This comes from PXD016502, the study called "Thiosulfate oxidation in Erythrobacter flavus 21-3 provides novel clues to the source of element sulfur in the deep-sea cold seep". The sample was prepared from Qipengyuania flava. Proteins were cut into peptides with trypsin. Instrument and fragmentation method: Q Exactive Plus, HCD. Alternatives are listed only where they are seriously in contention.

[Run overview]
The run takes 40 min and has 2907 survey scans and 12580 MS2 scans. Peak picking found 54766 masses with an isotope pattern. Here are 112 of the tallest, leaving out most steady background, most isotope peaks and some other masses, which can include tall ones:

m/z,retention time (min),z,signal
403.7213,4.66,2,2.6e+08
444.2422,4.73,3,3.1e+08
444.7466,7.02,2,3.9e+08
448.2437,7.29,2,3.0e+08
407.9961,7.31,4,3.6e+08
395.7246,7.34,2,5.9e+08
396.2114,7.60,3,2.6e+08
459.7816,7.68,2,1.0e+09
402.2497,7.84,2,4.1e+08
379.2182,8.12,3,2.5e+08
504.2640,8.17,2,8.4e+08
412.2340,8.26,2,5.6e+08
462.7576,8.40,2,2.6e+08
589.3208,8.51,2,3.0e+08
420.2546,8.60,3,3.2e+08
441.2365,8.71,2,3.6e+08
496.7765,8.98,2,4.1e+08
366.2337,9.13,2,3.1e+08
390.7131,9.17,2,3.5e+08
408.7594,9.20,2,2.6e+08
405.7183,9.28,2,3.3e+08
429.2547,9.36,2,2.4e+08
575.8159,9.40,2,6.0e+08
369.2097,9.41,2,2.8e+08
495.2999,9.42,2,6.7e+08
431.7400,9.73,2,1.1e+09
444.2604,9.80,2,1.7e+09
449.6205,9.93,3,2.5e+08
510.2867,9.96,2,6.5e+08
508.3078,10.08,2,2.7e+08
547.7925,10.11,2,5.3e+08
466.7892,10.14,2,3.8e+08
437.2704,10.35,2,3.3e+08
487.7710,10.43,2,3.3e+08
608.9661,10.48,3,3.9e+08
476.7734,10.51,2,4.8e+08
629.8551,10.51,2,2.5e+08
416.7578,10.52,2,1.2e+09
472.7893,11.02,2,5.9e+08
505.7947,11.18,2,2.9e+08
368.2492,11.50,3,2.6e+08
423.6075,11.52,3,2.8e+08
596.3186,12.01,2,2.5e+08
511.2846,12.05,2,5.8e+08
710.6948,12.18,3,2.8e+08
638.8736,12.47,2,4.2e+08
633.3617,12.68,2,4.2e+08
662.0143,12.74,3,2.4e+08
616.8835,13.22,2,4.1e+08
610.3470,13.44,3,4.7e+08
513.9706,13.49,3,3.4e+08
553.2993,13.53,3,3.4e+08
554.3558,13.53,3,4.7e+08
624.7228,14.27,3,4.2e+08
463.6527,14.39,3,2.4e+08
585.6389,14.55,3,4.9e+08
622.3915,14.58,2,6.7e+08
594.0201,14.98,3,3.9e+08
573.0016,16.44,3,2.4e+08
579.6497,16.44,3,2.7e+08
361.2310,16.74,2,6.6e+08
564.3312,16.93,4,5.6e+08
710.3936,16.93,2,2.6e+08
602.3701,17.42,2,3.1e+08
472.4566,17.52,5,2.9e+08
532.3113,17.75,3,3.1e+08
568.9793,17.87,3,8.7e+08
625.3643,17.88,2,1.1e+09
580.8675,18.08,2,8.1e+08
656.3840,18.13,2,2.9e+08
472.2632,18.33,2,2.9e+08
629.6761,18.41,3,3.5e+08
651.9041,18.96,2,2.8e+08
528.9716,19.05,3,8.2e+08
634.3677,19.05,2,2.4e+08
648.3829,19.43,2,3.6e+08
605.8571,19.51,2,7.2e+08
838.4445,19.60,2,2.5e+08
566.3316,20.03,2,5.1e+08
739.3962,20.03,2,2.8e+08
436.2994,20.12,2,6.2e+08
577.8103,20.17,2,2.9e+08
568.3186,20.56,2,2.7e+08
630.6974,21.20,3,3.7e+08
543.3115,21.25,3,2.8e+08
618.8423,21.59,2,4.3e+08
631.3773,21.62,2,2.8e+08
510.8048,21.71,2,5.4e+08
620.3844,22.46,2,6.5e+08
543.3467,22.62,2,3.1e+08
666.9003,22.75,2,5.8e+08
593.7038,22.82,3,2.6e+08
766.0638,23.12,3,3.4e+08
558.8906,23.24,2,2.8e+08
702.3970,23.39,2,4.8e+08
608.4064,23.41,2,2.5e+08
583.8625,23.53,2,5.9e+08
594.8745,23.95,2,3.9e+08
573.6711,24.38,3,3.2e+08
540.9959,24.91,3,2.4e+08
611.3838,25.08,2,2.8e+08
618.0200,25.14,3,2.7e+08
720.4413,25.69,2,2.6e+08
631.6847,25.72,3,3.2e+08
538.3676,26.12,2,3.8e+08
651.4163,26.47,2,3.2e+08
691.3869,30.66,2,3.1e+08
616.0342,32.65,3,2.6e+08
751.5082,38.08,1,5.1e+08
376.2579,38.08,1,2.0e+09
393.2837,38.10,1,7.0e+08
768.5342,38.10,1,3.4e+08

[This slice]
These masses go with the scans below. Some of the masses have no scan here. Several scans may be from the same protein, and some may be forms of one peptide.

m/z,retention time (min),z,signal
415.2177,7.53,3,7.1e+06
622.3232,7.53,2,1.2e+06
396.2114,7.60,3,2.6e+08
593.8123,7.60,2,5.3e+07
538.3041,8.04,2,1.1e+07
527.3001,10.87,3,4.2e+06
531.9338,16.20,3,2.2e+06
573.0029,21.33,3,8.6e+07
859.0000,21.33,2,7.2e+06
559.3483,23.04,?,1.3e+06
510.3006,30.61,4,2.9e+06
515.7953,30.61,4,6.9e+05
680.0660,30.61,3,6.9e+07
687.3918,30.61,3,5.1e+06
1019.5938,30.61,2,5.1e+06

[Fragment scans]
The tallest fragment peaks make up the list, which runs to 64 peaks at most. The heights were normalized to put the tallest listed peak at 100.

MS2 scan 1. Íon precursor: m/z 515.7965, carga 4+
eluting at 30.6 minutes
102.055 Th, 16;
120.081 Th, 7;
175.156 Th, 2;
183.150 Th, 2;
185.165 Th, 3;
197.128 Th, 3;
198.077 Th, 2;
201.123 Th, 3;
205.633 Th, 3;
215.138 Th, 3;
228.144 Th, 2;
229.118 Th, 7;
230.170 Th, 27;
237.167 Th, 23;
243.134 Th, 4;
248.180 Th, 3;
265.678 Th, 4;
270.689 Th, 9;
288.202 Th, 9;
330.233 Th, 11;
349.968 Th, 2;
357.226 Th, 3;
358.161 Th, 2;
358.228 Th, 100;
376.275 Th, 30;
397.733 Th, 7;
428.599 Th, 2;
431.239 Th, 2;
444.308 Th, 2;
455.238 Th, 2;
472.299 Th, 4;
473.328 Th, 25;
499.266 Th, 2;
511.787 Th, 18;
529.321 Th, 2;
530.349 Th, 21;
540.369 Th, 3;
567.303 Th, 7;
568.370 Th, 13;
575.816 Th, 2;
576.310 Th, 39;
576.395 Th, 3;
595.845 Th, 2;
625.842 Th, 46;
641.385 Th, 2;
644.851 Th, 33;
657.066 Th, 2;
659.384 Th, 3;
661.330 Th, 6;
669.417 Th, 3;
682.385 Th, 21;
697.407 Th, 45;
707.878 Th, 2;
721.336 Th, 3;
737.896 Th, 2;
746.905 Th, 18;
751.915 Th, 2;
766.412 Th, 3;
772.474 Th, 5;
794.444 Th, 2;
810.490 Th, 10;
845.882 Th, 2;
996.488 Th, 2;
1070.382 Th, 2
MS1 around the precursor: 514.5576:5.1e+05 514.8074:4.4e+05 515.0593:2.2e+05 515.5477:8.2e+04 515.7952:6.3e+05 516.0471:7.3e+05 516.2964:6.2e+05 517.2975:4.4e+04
Peptide: [TMT6plex]-QPLEIVELDLEGPK[TMT6plex], carrying a sodium ion in place of a proton (+21.982 Da) at an undetermined site
Confidence: 90%
Source protein: S-(hydroxymethyl)glutathione dehydrogenase (adhC, A0A222ESM3, Qipengyuania flava)
Peaks accounted for: 376.275 = y1; 473.328 = y2; 237.167 = y2^2+; 530.349 = y3; 265.678 = y3^2+; 772.474 = y5; 511.787 = y7^2+; 576.310 = y8^2+; 625.842 = y9^2+; 682.385 = y10^2+; 746.905 = y11^2+; 358.228 = b1; 568.370 = b3; 697.407 = b4; 810.490 = b5; 641.385 = y4-H2O; 567.303 = y8-H2O^2+; 737.896 = y11-H2O^2+; 794.444 = y12-H2O^2+; 330.233 = a1; 540.369 = a3; 669.417 = a4; 201.123 = internal VE-CO; 215.138 = internal LE-CO; 229.118 = internal VE; 243.134 = internal LE; 102.055 = imm. E; 230.170 = intact tag

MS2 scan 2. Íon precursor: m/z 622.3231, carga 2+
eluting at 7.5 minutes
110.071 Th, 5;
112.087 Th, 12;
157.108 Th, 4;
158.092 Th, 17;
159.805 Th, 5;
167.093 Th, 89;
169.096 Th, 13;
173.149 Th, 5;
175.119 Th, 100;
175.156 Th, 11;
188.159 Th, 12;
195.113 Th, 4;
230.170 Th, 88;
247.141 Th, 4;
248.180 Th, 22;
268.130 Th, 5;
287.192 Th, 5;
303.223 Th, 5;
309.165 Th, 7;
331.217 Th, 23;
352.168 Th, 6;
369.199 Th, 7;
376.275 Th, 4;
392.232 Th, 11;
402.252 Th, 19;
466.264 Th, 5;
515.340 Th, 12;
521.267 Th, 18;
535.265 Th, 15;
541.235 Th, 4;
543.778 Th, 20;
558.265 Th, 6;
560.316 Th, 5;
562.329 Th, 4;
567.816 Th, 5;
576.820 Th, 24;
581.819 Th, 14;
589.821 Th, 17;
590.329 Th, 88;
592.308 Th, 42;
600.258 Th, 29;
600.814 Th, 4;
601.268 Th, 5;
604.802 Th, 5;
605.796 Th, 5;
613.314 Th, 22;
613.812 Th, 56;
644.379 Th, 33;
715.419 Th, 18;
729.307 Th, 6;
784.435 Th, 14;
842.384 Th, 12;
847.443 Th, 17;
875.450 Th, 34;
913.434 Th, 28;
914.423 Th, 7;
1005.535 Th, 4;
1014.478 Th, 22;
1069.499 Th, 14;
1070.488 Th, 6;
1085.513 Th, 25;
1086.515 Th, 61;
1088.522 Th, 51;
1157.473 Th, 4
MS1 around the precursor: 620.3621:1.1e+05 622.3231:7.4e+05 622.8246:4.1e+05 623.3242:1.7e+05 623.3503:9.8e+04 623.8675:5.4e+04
Peptide: [TMT6plex]-TALEAC[Carbamidomethyl]H[Carbamidomethyl]R
Confidence: 90%
Source protein: S-(hydroxymethyl)glutathione dehydrogenase (adhC, A0A222ESM3, Qipengyuania flava)
Peaks accounted for: 175.119 = y1; 369.199 = y2; 600.258 = y4; 729.307 = y5; 842.384 = y6; 913.434 = y7; 331.217 = b1; 402.252 = b2; 515.340 = b3; 644.379 = b4; 715.419 = b5; 875.450 = b6; 535.265 = b7^2+; 157.108 = y1-H2O; 158.092 = y1-NH3; 352.168 = y2-NH3; 303.223 = a1; 613.314 = p-H2O^2+; 613.812 = p-NH3^2+; 110.071 = imm. H; 112.087 = imm. R-NH3; 230.170 = intact tag

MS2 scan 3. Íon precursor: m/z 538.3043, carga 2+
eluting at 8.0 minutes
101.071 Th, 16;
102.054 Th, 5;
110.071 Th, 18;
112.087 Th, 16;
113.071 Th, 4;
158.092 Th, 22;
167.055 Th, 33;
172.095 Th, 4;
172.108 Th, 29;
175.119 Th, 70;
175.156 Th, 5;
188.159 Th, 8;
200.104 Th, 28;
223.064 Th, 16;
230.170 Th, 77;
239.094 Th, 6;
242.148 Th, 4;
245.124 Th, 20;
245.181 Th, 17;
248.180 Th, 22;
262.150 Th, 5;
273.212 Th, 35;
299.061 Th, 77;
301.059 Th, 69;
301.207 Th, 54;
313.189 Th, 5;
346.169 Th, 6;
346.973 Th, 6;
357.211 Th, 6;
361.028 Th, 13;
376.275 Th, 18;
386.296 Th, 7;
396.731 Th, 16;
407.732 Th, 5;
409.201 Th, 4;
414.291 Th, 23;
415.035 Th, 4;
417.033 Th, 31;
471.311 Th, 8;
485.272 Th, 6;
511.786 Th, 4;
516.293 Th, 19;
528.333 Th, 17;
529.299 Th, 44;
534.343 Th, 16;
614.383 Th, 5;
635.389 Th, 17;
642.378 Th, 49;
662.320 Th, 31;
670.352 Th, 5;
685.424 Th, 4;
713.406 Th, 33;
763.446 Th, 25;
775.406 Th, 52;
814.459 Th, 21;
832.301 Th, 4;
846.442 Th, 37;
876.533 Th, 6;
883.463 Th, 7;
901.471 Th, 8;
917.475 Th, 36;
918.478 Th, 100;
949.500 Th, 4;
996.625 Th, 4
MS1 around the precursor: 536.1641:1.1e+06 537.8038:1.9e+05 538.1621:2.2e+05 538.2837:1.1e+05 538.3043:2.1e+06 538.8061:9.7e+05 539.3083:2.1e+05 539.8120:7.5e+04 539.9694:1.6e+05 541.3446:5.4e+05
Peptide: [TMT6plex]-ALGGNATSR
Confidence: 99%
Source protein: TonB-dependent receptor (EKJ_15300, A0A3T1CIE1, Qipengyuania flava)
Peaks accounted for: 175.119 = y1; 262.150 = y2; 662.320 = y7; 775.406 = y8; 301.207 = b1; 414.291 = b2; 471.311 = b3; 528.333 = b4; 642.378 = b5; 713.406 = b6; 814.459 = b7; 158.092 = y1-NH3; 245.124 = y2-NH3; 346.169 = y3-NH3; 273.212 = a1; 386.296 = a2; 614.383 = a5; 529.299 = p-H2O^2+; 112.087 = imm. R-NH3; 230.170 = intact tag

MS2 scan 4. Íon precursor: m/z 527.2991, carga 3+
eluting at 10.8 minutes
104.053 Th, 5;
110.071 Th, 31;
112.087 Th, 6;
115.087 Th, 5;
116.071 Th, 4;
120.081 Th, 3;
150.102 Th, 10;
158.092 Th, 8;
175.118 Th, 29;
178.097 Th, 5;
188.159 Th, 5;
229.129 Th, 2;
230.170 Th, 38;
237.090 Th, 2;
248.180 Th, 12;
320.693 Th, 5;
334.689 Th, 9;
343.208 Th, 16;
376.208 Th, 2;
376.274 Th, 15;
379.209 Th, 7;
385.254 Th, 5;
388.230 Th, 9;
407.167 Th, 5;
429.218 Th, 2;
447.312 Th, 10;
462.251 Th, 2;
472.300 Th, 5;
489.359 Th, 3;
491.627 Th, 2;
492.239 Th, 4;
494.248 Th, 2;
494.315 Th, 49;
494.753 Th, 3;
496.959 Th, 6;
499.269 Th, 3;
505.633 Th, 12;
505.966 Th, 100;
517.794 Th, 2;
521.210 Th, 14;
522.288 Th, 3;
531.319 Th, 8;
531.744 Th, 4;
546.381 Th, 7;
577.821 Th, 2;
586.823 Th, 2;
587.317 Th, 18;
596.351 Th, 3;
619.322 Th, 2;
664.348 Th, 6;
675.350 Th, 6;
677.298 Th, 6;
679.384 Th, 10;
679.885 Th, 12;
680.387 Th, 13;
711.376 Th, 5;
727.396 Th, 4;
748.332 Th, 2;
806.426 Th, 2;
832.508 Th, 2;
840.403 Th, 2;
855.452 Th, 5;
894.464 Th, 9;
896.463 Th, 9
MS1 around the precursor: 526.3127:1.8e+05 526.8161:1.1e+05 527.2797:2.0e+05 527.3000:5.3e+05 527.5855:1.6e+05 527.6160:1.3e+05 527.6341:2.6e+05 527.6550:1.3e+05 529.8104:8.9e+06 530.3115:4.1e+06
Peptide: unidentified

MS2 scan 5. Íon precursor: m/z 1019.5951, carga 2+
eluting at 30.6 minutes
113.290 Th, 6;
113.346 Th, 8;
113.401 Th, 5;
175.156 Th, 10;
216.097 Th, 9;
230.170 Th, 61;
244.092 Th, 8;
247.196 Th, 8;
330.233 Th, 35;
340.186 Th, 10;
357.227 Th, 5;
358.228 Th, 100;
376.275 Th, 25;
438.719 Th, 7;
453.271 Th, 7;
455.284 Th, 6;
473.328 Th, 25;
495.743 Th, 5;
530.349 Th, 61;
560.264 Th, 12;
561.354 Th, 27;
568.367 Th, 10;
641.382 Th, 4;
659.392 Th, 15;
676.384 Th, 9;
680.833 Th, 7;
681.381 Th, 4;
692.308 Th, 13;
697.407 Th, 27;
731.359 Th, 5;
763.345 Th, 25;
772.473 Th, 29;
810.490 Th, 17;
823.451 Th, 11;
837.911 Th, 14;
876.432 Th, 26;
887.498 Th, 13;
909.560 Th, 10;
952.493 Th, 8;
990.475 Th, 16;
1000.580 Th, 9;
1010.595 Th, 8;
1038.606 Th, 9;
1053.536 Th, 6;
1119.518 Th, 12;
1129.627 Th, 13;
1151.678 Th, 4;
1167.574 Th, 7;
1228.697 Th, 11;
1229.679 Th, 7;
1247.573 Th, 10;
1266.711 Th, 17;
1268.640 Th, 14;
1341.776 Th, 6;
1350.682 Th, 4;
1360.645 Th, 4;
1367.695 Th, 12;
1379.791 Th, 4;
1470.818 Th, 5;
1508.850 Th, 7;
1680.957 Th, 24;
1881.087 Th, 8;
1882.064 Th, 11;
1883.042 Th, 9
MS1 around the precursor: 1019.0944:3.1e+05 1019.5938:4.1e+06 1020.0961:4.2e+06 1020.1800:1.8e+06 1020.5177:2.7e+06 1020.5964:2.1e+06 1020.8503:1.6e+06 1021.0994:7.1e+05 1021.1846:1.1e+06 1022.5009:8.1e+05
Compared with scan 1, this peptide measures about 21.98 Da lighter. Recurring here: scan 1's b1, b3, b4, b5, y1, y2, y3 and y5.
Peptide: [TMT6plex]-QPLEIVELDLEGPK[TMT6plex]
Confidence: 99%
Source protein: S-(hydroxymethyl)glutathione dehydrogenase (adhC, A0A222ESM3, Qipengyuania flava)
Peaks accounted for: 376.275 = y1; 473.328 = y2; 530.349 = y3; 659.392 = y4; 772.473 = y5; 887.498 = y6; 1000.580 = y7; 1129.627 = y8; 1228.697 = y9; 1341.776 = y10; 1470.818 = y11; 1680.957 = y13; 358.228 = b1; 455.284 = b2; 568.367 = b3; 697.407 = b4; 810.490 = b5; 909.560 = b6; 1038.606 = b7; 1151.678 = b8; 1266.711 = b9; 1379.791 = b10; 1508.850 = b11; 641.382 = y4-H2O; 330.233 = a1; 1010.595 = p-H2O^2+; 340.186 = internal PLE; 453.271 = internal PLEI; 681.381 = internal PLEIVE; 230.170 = intact tag

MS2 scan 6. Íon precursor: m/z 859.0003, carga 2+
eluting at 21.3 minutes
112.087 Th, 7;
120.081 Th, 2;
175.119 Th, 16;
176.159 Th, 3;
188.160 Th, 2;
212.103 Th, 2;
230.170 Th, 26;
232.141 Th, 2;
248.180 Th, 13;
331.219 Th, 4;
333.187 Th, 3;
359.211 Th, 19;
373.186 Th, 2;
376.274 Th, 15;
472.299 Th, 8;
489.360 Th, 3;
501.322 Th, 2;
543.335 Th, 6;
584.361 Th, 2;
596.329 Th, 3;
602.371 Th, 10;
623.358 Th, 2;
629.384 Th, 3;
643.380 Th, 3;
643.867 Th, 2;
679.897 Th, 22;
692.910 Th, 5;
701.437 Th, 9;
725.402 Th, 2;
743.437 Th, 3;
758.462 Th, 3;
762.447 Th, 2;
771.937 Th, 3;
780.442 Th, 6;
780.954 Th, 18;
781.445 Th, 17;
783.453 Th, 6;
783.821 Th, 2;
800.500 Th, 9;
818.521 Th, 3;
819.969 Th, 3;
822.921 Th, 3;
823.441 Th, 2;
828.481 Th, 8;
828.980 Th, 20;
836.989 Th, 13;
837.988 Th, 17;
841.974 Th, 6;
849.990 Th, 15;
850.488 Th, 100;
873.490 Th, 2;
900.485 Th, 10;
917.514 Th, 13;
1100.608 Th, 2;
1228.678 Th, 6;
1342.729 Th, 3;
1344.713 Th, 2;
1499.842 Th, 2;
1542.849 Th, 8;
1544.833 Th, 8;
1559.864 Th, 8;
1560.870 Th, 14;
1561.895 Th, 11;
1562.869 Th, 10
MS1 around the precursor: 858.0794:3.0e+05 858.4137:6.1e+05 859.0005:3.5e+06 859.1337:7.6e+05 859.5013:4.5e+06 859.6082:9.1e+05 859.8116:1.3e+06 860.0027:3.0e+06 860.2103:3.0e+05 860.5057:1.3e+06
Peptide: [TMT6plex]-EIATRPFQLVTGR
Confidence: 99%
Source protein: S-(hydroxymethyl)glutathione dehydrogenase (adhC, A0A222ESM3, Qipengyuania flava)
Peaks accounted for: 175.119 = y1; 232.141 = y2; 333.187 = y3; 917.514 = y8; 623.358 = y11^2+; 679.897 = y12^2+; 359.211 = b1; 472.299 = b2; 543.335 = b3; 643.380 = b9^2+; 692.910 = b10^2+; 743.437 = b11^2+; 771.937 = b12^2+; 900.485 = y8-NH3; 1228.678 = y11-NH3; 783.453 = b5-NH3; 331.219 = a1; 849.990 = p-H2O^2+; 850.488 = p-NH3^2+; 373.186 = internal PFQ; 112.087 = imm. R-NH3; 120.081 = imm. F; 230.170 = intact tag

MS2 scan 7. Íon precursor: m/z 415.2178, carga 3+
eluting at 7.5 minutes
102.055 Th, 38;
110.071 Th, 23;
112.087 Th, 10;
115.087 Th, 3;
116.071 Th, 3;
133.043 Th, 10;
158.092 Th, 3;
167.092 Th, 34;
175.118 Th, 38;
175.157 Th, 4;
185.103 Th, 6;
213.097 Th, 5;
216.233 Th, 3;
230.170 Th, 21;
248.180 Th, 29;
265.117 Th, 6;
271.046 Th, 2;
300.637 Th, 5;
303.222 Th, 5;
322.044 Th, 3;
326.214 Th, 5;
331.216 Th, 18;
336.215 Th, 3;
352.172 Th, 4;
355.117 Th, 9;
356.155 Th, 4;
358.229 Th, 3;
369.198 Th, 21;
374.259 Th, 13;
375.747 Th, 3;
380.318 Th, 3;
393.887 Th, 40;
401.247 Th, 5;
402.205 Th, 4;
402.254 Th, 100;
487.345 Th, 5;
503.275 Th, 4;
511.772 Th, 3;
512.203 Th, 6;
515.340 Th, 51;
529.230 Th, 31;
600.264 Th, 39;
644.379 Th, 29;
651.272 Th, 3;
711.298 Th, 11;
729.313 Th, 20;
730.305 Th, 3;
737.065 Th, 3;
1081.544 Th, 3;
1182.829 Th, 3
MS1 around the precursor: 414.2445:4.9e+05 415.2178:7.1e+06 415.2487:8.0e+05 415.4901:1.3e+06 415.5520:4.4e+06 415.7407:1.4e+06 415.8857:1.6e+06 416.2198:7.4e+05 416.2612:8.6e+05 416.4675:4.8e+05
The same neutral mass as scan 2, in a different charge state and at about the same time. Shared peaks include that scan's b1, b2, b3, b4, y1, y2, y4 and y5.
Peptide: [TMT6plex]-TALEAC[Carbamidomethyl]H[Carbamidomethyl]R
Confidence: 90%
Source protein: S-(hydroxymethyl)glutathione dehydrogenase (adhC, A0A222ESM3, Qipengyuania flava)
Peaks accounted for: 175.118 = y1; 369.198 = y2; 185.103 = y2^2+; 529.230 = y3; 265.117 = y3^2+; 600.264 = y4; 300.637 = y4^2+; 729.313 = y5; 331.216 = b1; 402.254 = b2; 515.340 = b3; 644.379 = b4; 158.092 = y1-NH3; 352.172 = y2-NH3; 512.203 = y3-NH3; 711.298 = y5-H2O; 356.155 = y5-H2O^2+; 303.222 = a1; 374.259 = a2; 487.345 = a3; 355.117 = internal C[Carbamidomethyl]H[Carbamidomethyl]; 102.055 = imm. E; 110.071 = imm. H; 112.087 = imm. R-NH3; 133.043 = imm. C(cam); 230.170 = intact tag

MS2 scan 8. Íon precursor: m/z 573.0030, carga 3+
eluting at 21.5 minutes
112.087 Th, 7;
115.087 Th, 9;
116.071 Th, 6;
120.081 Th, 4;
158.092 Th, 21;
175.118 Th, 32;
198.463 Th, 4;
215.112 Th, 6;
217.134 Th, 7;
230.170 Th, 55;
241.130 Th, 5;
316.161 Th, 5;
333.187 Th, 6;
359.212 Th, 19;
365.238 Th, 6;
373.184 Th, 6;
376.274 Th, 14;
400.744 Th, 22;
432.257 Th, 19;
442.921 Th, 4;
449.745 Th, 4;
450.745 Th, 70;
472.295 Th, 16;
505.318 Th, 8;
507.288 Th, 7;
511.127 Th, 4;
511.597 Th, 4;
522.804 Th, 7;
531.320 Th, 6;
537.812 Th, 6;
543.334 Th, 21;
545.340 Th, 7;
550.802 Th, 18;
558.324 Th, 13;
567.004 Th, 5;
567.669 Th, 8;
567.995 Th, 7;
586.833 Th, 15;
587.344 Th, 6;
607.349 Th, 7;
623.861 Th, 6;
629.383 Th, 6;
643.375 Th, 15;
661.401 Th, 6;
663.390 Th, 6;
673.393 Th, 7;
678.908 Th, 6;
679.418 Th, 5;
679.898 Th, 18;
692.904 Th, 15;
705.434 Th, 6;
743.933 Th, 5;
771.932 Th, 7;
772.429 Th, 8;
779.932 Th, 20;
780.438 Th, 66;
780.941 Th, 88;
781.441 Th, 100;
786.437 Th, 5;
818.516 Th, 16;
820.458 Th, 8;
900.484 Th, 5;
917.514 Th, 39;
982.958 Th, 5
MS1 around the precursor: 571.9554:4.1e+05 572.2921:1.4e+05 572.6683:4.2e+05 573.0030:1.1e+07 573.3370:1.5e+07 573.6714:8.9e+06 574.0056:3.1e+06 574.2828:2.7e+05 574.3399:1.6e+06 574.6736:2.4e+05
The same neutral mass as scan 6, in a different charge state and at about the same time. Shared peaks include scan 6's b2, b3, b9^2+, b10^2+, y1, y3, y8 and y12^2+.
Peptide: [TMT6plex]-EIATRPFQLVTGR
Confidence: 99%
Source protein: S-(hydroxymethyl)glutathione dehydrogenase (adhC, A0A222ESM3, Qipengyuania flava)
Peaks accounted for: 175.118 = y1; 333.187 = y3; 432.257 = y4; 545.340 = y5; 673.393 = y6; 820.458 = y7; 917.514 = y8; 679.898 = y12^2+; 359.212 = b1; 472.295 = b2; 543.334 = b3; 400.744 = b5^2+; 522.804 = b7^2+; 586.833 = b8^2+; 643.375 = b9^2+; 692.904 = b10^2+; 158.092 = y1-NH3; 215.112 = y2-NH3; 316.161 = y3-NH3; 900.484 = y8-NH3; 450.745 = y8-NH3^2+; 567.004 = p-H2O^3+; 373.184 = internal PFQ; 112.087 = imm. R-NH3; 120.081 = imm. F; 230.170 = intact tag

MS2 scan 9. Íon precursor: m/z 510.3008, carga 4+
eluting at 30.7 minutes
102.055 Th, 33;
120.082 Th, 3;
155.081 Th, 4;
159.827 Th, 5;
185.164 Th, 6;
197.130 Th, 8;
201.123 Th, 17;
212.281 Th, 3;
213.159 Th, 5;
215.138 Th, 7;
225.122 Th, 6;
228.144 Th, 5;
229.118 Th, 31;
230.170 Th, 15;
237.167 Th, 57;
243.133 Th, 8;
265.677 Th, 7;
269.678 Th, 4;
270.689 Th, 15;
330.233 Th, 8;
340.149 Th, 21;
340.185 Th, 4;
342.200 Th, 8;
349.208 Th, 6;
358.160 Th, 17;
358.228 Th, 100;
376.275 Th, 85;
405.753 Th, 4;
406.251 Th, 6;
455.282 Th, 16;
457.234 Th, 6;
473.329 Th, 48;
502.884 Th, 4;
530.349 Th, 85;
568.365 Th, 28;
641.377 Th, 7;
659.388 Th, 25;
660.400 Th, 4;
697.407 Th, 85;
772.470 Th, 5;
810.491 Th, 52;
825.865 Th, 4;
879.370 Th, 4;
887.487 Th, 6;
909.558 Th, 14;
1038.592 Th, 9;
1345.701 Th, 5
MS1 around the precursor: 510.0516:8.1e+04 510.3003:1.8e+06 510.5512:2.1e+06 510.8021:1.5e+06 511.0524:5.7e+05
Same neutral mass as scan 5, in a different charge state and at about the same time. Shared peaks include scan 5's b5, b6, b7, y1, y2, y3, y4 and y5.
Peptide: [TMT6plex]-QPLEIVELDLEGPK[TMT6plex]
Confidence: 99%
Source protein: S-(hydroxymethyl)glutathione dehydrogenase (adhC, A0A222ESM3, Qipengyuania flava)
Peaks accounted for: 376.275 = y1; 473.329 = y2; 237.167 = y2^2+; 530.349 = y3; 265.677 = y3^2+; 659.388 = y4; 772.470 = y5; 358.228 = b1; 455.282 = b2; 568.365 = b3; 697.407 = b4; 810.491 = b5; 909.558 = b6; 1038.592 = b7; 641.377 = y4-H2O; 330.233 = a1; 155.081 = internal GP; 185.164 = internal IV-CO; 201.123 = internal VE-CO; 213.159 = internal IV; 215.138 = internal LE-CO; 225.122 = internal LE-H2O; 229.118 = internal VE; 243.133 = internal LE; 340.149 = internal ELD-H2O; 340.185 = internal PLE; 342.200 = internal EIV; 358.160 = internal ELD; 102.055 = imm. E; 230.170 = intact tag

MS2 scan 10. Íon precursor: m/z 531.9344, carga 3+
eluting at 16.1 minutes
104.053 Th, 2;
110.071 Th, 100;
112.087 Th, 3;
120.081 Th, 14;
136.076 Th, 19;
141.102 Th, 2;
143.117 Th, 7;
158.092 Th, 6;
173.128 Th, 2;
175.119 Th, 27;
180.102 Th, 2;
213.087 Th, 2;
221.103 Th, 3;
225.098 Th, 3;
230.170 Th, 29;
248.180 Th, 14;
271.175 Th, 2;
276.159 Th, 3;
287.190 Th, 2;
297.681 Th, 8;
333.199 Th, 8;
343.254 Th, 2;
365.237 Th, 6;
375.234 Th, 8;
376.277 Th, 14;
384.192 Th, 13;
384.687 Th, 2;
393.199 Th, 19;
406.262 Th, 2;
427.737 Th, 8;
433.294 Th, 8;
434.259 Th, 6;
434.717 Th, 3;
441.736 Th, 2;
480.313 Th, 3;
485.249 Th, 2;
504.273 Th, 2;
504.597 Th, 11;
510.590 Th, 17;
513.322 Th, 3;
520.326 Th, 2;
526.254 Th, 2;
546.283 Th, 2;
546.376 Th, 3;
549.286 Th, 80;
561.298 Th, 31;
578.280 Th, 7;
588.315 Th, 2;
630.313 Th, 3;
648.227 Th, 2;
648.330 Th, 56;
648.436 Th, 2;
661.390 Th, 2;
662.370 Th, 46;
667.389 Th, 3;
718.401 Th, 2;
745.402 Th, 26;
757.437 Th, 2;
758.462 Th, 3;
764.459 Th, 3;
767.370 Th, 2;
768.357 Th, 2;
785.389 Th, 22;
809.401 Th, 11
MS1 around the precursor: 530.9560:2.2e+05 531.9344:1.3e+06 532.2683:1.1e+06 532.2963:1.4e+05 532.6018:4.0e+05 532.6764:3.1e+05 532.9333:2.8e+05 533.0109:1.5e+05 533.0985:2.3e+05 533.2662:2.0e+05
Peptide: [TMT6plex]-GFDLM[Oxidation]HSGESIR
Confidence: 99%
Source protein: S-(hydroxymethyl)glutathione dehydrogenase (adhC, A0A222ESM3, Qipengyuania flava)
Peaks accounted for: 175.119 = y1; 375.234 = y3; 504.273 = y4; 561.298 = y5; 648.330 = y6; 785.389 = y7; 393.199 = y7^2+; 287.190 = b1; 434.259 = b2; 549.286 = b3; 662.370 = b4; 809.401 = b5; 158.092 = y1-NH3; 271.175 = y2-NH3; 630.313 = y6-H2O; 767.370 = y7-H2O; 768.357 = y7-NH3; 384.192 = y7-H2O^2+; 384.687 = y7-NH3^2+; 745.402 = b5-CH4SO; 406.262 = a2; 526.254 = p-NH3^3+; 225.098 = internal HS; 104.053 = imm. M; 110.071 = imm. H; 112.087 = imm. R-NH3; 120.081 = imm. F; 230.170 = intact tag

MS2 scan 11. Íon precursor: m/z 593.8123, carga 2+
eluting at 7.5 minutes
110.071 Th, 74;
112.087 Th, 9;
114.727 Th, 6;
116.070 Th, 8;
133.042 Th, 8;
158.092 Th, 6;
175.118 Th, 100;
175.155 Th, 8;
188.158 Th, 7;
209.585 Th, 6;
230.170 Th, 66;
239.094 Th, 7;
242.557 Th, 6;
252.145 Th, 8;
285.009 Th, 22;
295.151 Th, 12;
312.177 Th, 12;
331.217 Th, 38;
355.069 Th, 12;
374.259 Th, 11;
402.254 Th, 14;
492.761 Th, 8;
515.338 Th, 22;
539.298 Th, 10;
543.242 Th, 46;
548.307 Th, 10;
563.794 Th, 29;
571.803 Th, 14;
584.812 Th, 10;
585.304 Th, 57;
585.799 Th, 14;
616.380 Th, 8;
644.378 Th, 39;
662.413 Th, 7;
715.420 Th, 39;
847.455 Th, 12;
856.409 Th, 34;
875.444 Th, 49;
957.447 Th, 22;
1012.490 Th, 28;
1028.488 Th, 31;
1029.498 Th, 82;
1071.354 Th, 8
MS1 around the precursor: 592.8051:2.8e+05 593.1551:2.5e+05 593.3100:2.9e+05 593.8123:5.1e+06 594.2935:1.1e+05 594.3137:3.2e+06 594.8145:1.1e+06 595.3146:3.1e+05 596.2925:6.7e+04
Compared with scan 7, this peptide measures about 57.02 Da lighter. Recurring here: that scan's b1, b2, b3, b4 and y1. Shifted by that mass: scan 7's y2 to 312.177, y4 to 543.242.
Peptide: [TMT6plex]-TALEAC[Carbamidomethyl]HR
Confidence: 99%
Source protein: S-(hydroxymethyl)glutathione dehydrogenase (adhC, A0A222ESM3, Qipengyuania flava)
Peaks accounted for: 175.118 = y1; 312.177 = y2; 543.242 = y4; 856.409 = y7; 331.217 = b1; 402.254 = b2; 515.338 = b3; 644.378 = b4; 715.420 = b5; 875.444 = b6; 158.092 = y1-NH3; 295.151 = y2-NH3; 374.259 = a2; 847.455 = a6; 584.812 = p-H2O^2+; 585.304 = p-NH3^2+; 110.071 = imm. H; 112.087 = imm. R-NH3; 133.042 = imm. C(cam); 230.170 = intact tag

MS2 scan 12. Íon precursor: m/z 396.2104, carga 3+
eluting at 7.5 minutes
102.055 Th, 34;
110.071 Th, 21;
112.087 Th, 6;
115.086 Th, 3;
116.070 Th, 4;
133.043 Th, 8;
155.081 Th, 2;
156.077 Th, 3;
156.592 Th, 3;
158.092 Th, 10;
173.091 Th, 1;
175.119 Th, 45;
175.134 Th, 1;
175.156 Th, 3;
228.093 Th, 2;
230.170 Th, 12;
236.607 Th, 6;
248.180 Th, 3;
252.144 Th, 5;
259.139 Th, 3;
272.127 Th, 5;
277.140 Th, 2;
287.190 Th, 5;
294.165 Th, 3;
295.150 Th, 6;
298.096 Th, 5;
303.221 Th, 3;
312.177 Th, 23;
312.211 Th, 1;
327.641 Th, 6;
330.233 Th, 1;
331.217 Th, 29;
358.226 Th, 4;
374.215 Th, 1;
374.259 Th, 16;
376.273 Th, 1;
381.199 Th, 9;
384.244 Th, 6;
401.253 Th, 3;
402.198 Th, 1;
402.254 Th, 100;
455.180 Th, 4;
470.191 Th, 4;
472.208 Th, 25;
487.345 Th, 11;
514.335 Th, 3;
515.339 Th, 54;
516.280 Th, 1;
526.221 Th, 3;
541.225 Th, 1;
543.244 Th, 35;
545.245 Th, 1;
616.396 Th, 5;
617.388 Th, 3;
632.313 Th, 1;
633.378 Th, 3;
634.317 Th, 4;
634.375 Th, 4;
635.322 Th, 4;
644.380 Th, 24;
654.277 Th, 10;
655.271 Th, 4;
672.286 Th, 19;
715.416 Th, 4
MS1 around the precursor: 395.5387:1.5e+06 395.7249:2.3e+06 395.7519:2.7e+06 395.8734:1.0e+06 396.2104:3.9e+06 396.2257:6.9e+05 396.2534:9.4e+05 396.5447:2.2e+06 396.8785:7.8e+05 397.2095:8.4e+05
Same neutral mass as scan 11, in a different charge state and at about the same time. Shared peaks include that scan's b1, b2, b3, b4, b5, y1, y2 and y4.
Peptide: [TMT6plex]-TALEAC[Carbamidomethyl]HR
Confidence: 99%
Source protein: S-(hydroxymethyl)glutathione dehydrogenase (adhC, A0A222ESM3, Qipengyuania flava)
Peaks accounted for: 175.119 = y1; 312.177 = y2; 156.592 = y2^2+; 472.208 = y3; 236.607 = y3^2+; 543.244 = y4; 272.127 = y4^2+; 672.286 = y5; 331.217 = b1; 402.254 = b2; 515.339 = b3; 644.380 = b4; 715.416 = b5; 158.092 = y1-NH3; 294.165 = y2-H2O; 295.150 = y2-NH3; 455.180 = y3-NH3; 228.093 = y3-NH3^2+; 526.221 = y4-NH3; 654.277 = y5-H2O; 327.641 = y5-H2O^2+; 384.244 = b2-H2O; 303.221 = a1; 374.259 = a2; 487.345 = a3; 298.096 = internal C[Carbamidomethyl]H; 102.055 = imm. E; 110.071 = imm. H; 112.087 = imm. R-NH3; 133.043 = imm. C(cam); 230.170 = intact tag

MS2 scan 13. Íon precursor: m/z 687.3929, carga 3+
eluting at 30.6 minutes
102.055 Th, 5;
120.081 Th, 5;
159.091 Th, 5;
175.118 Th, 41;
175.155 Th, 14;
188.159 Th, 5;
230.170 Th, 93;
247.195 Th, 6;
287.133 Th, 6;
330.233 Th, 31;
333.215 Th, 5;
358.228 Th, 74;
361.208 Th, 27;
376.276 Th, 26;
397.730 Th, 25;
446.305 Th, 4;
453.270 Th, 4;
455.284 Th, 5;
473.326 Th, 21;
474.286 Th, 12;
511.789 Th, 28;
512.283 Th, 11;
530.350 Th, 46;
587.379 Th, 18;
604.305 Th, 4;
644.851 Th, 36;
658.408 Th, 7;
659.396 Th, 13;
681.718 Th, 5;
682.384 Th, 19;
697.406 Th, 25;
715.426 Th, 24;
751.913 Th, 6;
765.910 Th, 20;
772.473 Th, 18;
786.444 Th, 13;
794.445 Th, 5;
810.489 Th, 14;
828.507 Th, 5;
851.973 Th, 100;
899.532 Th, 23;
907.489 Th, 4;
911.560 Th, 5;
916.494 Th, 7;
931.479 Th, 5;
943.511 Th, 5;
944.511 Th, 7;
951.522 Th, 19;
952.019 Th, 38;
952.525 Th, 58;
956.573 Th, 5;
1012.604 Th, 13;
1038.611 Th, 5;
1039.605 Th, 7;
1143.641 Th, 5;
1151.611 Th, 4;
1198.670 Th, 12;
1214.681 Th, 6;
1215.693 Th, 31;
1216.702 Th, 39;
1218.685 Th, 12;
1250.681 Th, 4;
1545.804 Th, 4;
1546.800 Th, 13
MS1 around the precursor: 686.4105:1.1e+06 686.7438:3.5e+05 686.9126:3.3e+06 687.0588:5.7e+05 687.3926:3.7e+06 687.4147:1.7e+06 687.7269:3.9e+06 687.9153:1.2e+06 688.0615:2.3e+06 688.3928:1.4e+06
The same neutral mass as scan 1, at another charge and at about the same time. Shared peaks include that scan's b4, b5, y1, y2, y3, y5, y7^2+ and y10^2+.
Peptide: [TMT6plex]-QPLEIVELDLEGPK[TMT6plex] + a sodium ion in place of a proton (+21.982 Da) (site open)
Confidence: 90%
Source protein: S-(hydroxymethyl)glutathione dehydrogenase (adhC, A0A222ESM3, Qipengyuania flava)
Peaks accounted for: 376.276 = y1; 473.326 = y2; 530.350 = y3; 659.396 = y4; 772.473 = y5; 511.789 = y7^2+; 1151.611 = y8; 1250.681 = y9; 682.384 = y10^2+; 851.973 = y13^2+; 358.228 = b1; 455.284 = b2; 697.406 = b4; 810.489 = b5; 1038.611 = b7; 794.445 = y12-H2O^2+; 330.233 = a1; 681.718 = p-NH3^3+; 453.270 = internal PLEI; 102.055 = imm. E; 230.170 = intact tag

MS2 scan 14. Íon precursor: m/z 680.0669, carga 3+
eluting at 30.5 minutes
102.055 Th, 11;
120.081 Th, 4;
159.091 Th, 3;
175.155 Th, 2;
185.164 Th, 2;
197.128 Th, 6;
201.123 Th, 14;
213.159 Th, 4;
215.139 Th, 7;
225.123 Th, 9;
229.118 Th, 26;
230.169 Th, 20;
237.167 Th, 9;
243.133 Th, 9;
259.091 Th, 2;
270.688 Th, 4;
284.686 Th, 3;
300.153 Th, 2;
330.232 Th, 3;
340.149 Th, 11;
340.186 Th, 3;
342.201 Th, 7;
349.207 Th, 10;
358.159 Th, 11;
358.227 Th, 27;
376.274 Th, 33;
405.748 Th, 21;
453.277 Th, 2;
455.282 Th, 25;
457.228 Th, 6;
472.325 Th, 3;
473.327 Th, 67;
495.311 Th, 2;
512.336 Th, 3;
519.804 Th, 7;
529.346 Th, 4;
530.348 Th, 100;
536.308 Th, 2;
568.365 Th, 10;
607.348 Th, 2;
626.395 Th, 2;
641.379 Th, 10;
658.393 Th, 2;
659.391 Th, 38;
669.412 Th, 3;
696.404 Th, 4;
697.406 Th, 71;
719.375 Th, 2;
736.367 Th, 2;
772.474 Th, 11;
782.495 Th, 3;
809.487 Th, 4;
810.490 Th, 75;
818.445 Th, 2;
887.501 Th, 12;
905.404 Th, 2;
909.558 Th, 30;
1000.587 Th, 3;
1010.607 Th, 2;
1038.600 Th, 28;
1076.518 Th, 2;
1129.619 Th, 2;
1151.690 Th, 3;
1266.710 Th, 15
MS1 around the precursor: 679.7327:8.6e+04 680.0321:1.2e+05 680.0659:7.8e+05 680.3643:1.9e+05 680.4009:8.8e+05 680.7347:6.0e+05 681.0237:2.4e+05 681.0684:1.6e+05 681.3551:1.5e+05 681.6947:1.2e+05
The same neutral mass as scan 5, at another charge and at about the same time. Shared peaks include that scan's y1, y2, y3, y4, y5, y6, y7 and y8.
Peptide: [TMT6plex]-QPLEIVELDLEGPK[TMT6plex]
Confidence: 99%
Source protein: S-(hydroxymethyl)glutathione dehydrogenase (adhC, A0A222ESM3, Qipengyuania flava)
Peaks accounted for: 376.274 = y1; 473.327 = y2; 237.167 = y2^2+; 530.348 = y3; 659.391 = y4; 772.474 = y5; 887.501 = y6; 1000.587 = y7; 1129.619 = y8; 358.227 = b1; 455.282 = b2; 568.365 = b3; 697.406 = b4; 810.490 = b5; 909.558 = b6; 1038.600 = b7; 1151.690 = b8; 1266.710 = b9; 512.336 = y3-H2O; 641.379 = y4-H2O; 330.232 = a1; 669.412 = a4; 782.495 = a5; 1010.607 = a7; 185.164 = internal IV-CO; 201.123 = internal VE-CO; 213.159 = internal IV; 215.139 = internal LE-CO; 225.123 = internal LE-H2O; 229.118 = internal VE; 243.133 = internal LE; 300.153 = internal LEG; 340.149 = internal ELD-H2O; 340.186 = internal PLE; 342.201 = internal EIV; 358.159 = internal ELD; 457.228 = internal VELD; 102.055 = imm. E; 230.169 = intact tag

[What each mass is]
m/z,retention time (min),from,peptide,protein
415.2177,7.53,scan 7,[TMT6plex]-TALEAC[Carbamidomethyl]H[Carbamidomethyl]R,adhC
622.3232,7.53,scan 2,[TMT6plex]-TALEAC[Carbamidomethyl]H[Carbamidomethyl]R,adhC
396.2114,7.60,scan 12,[TMT6plex]-TALEAC[Carbamidomethyl]HR,adhC
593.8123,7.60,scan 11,[TMT6plex]-TALEAC[Carbamidomethyl]HR,adhC
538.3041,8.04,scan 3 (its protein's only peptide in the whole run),[TMT6plex]-ALGGNATSR,TonB-dependent receptor (A0A3T1CIE1) (rests on one peptide)
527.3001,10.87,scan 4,unknown,-
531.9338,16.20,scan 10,[TMT6plex]-GFDLM[Oxidation]HSGESIR,adhC
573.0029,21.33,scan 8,[TMT6plex]-EIATRPFQLVTGR,adhC
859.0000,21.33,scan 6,[TMT6plex]-EIATRPFQLVTGR,adhC
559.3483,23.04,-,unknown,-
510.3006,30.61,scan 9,[TMT6plex]-QPLEIVELDLEGPK[TMT6plex],adhC
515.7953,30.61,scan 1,"[TMT6plex]-QPLEIVELDLEGPK[TMT6plex] plus a sodium ion in place of a proton (+21.982 Da), site not determined",adhC
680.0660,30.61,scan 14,[TMT6plex]-QPLEIVELDLEGPK[TMT6plex],adhC
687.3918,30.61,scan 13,"[TMT6plex]-QPLEIVELDLEGPK[TMT6plex] plus a sodium ion in place of a proton (+21.982 Da), site not determined",adhC
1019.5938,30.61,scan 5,[TMT6plex]-QPLEIVELDLEGPK[TMT6plex],adhC

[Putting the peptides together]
- Scans 1, 2, 5, 6, 7, 8, 9, 10, 11, 12, 13 and 14: 4 peptides of S-(hydroxymethyl)glutathione dehydrogenase (adhC, A0A222ESM3, Qipengyuania flava). These scans cover residues 13-26, 273-280, 296-308 and 354-365 of its 370 residues.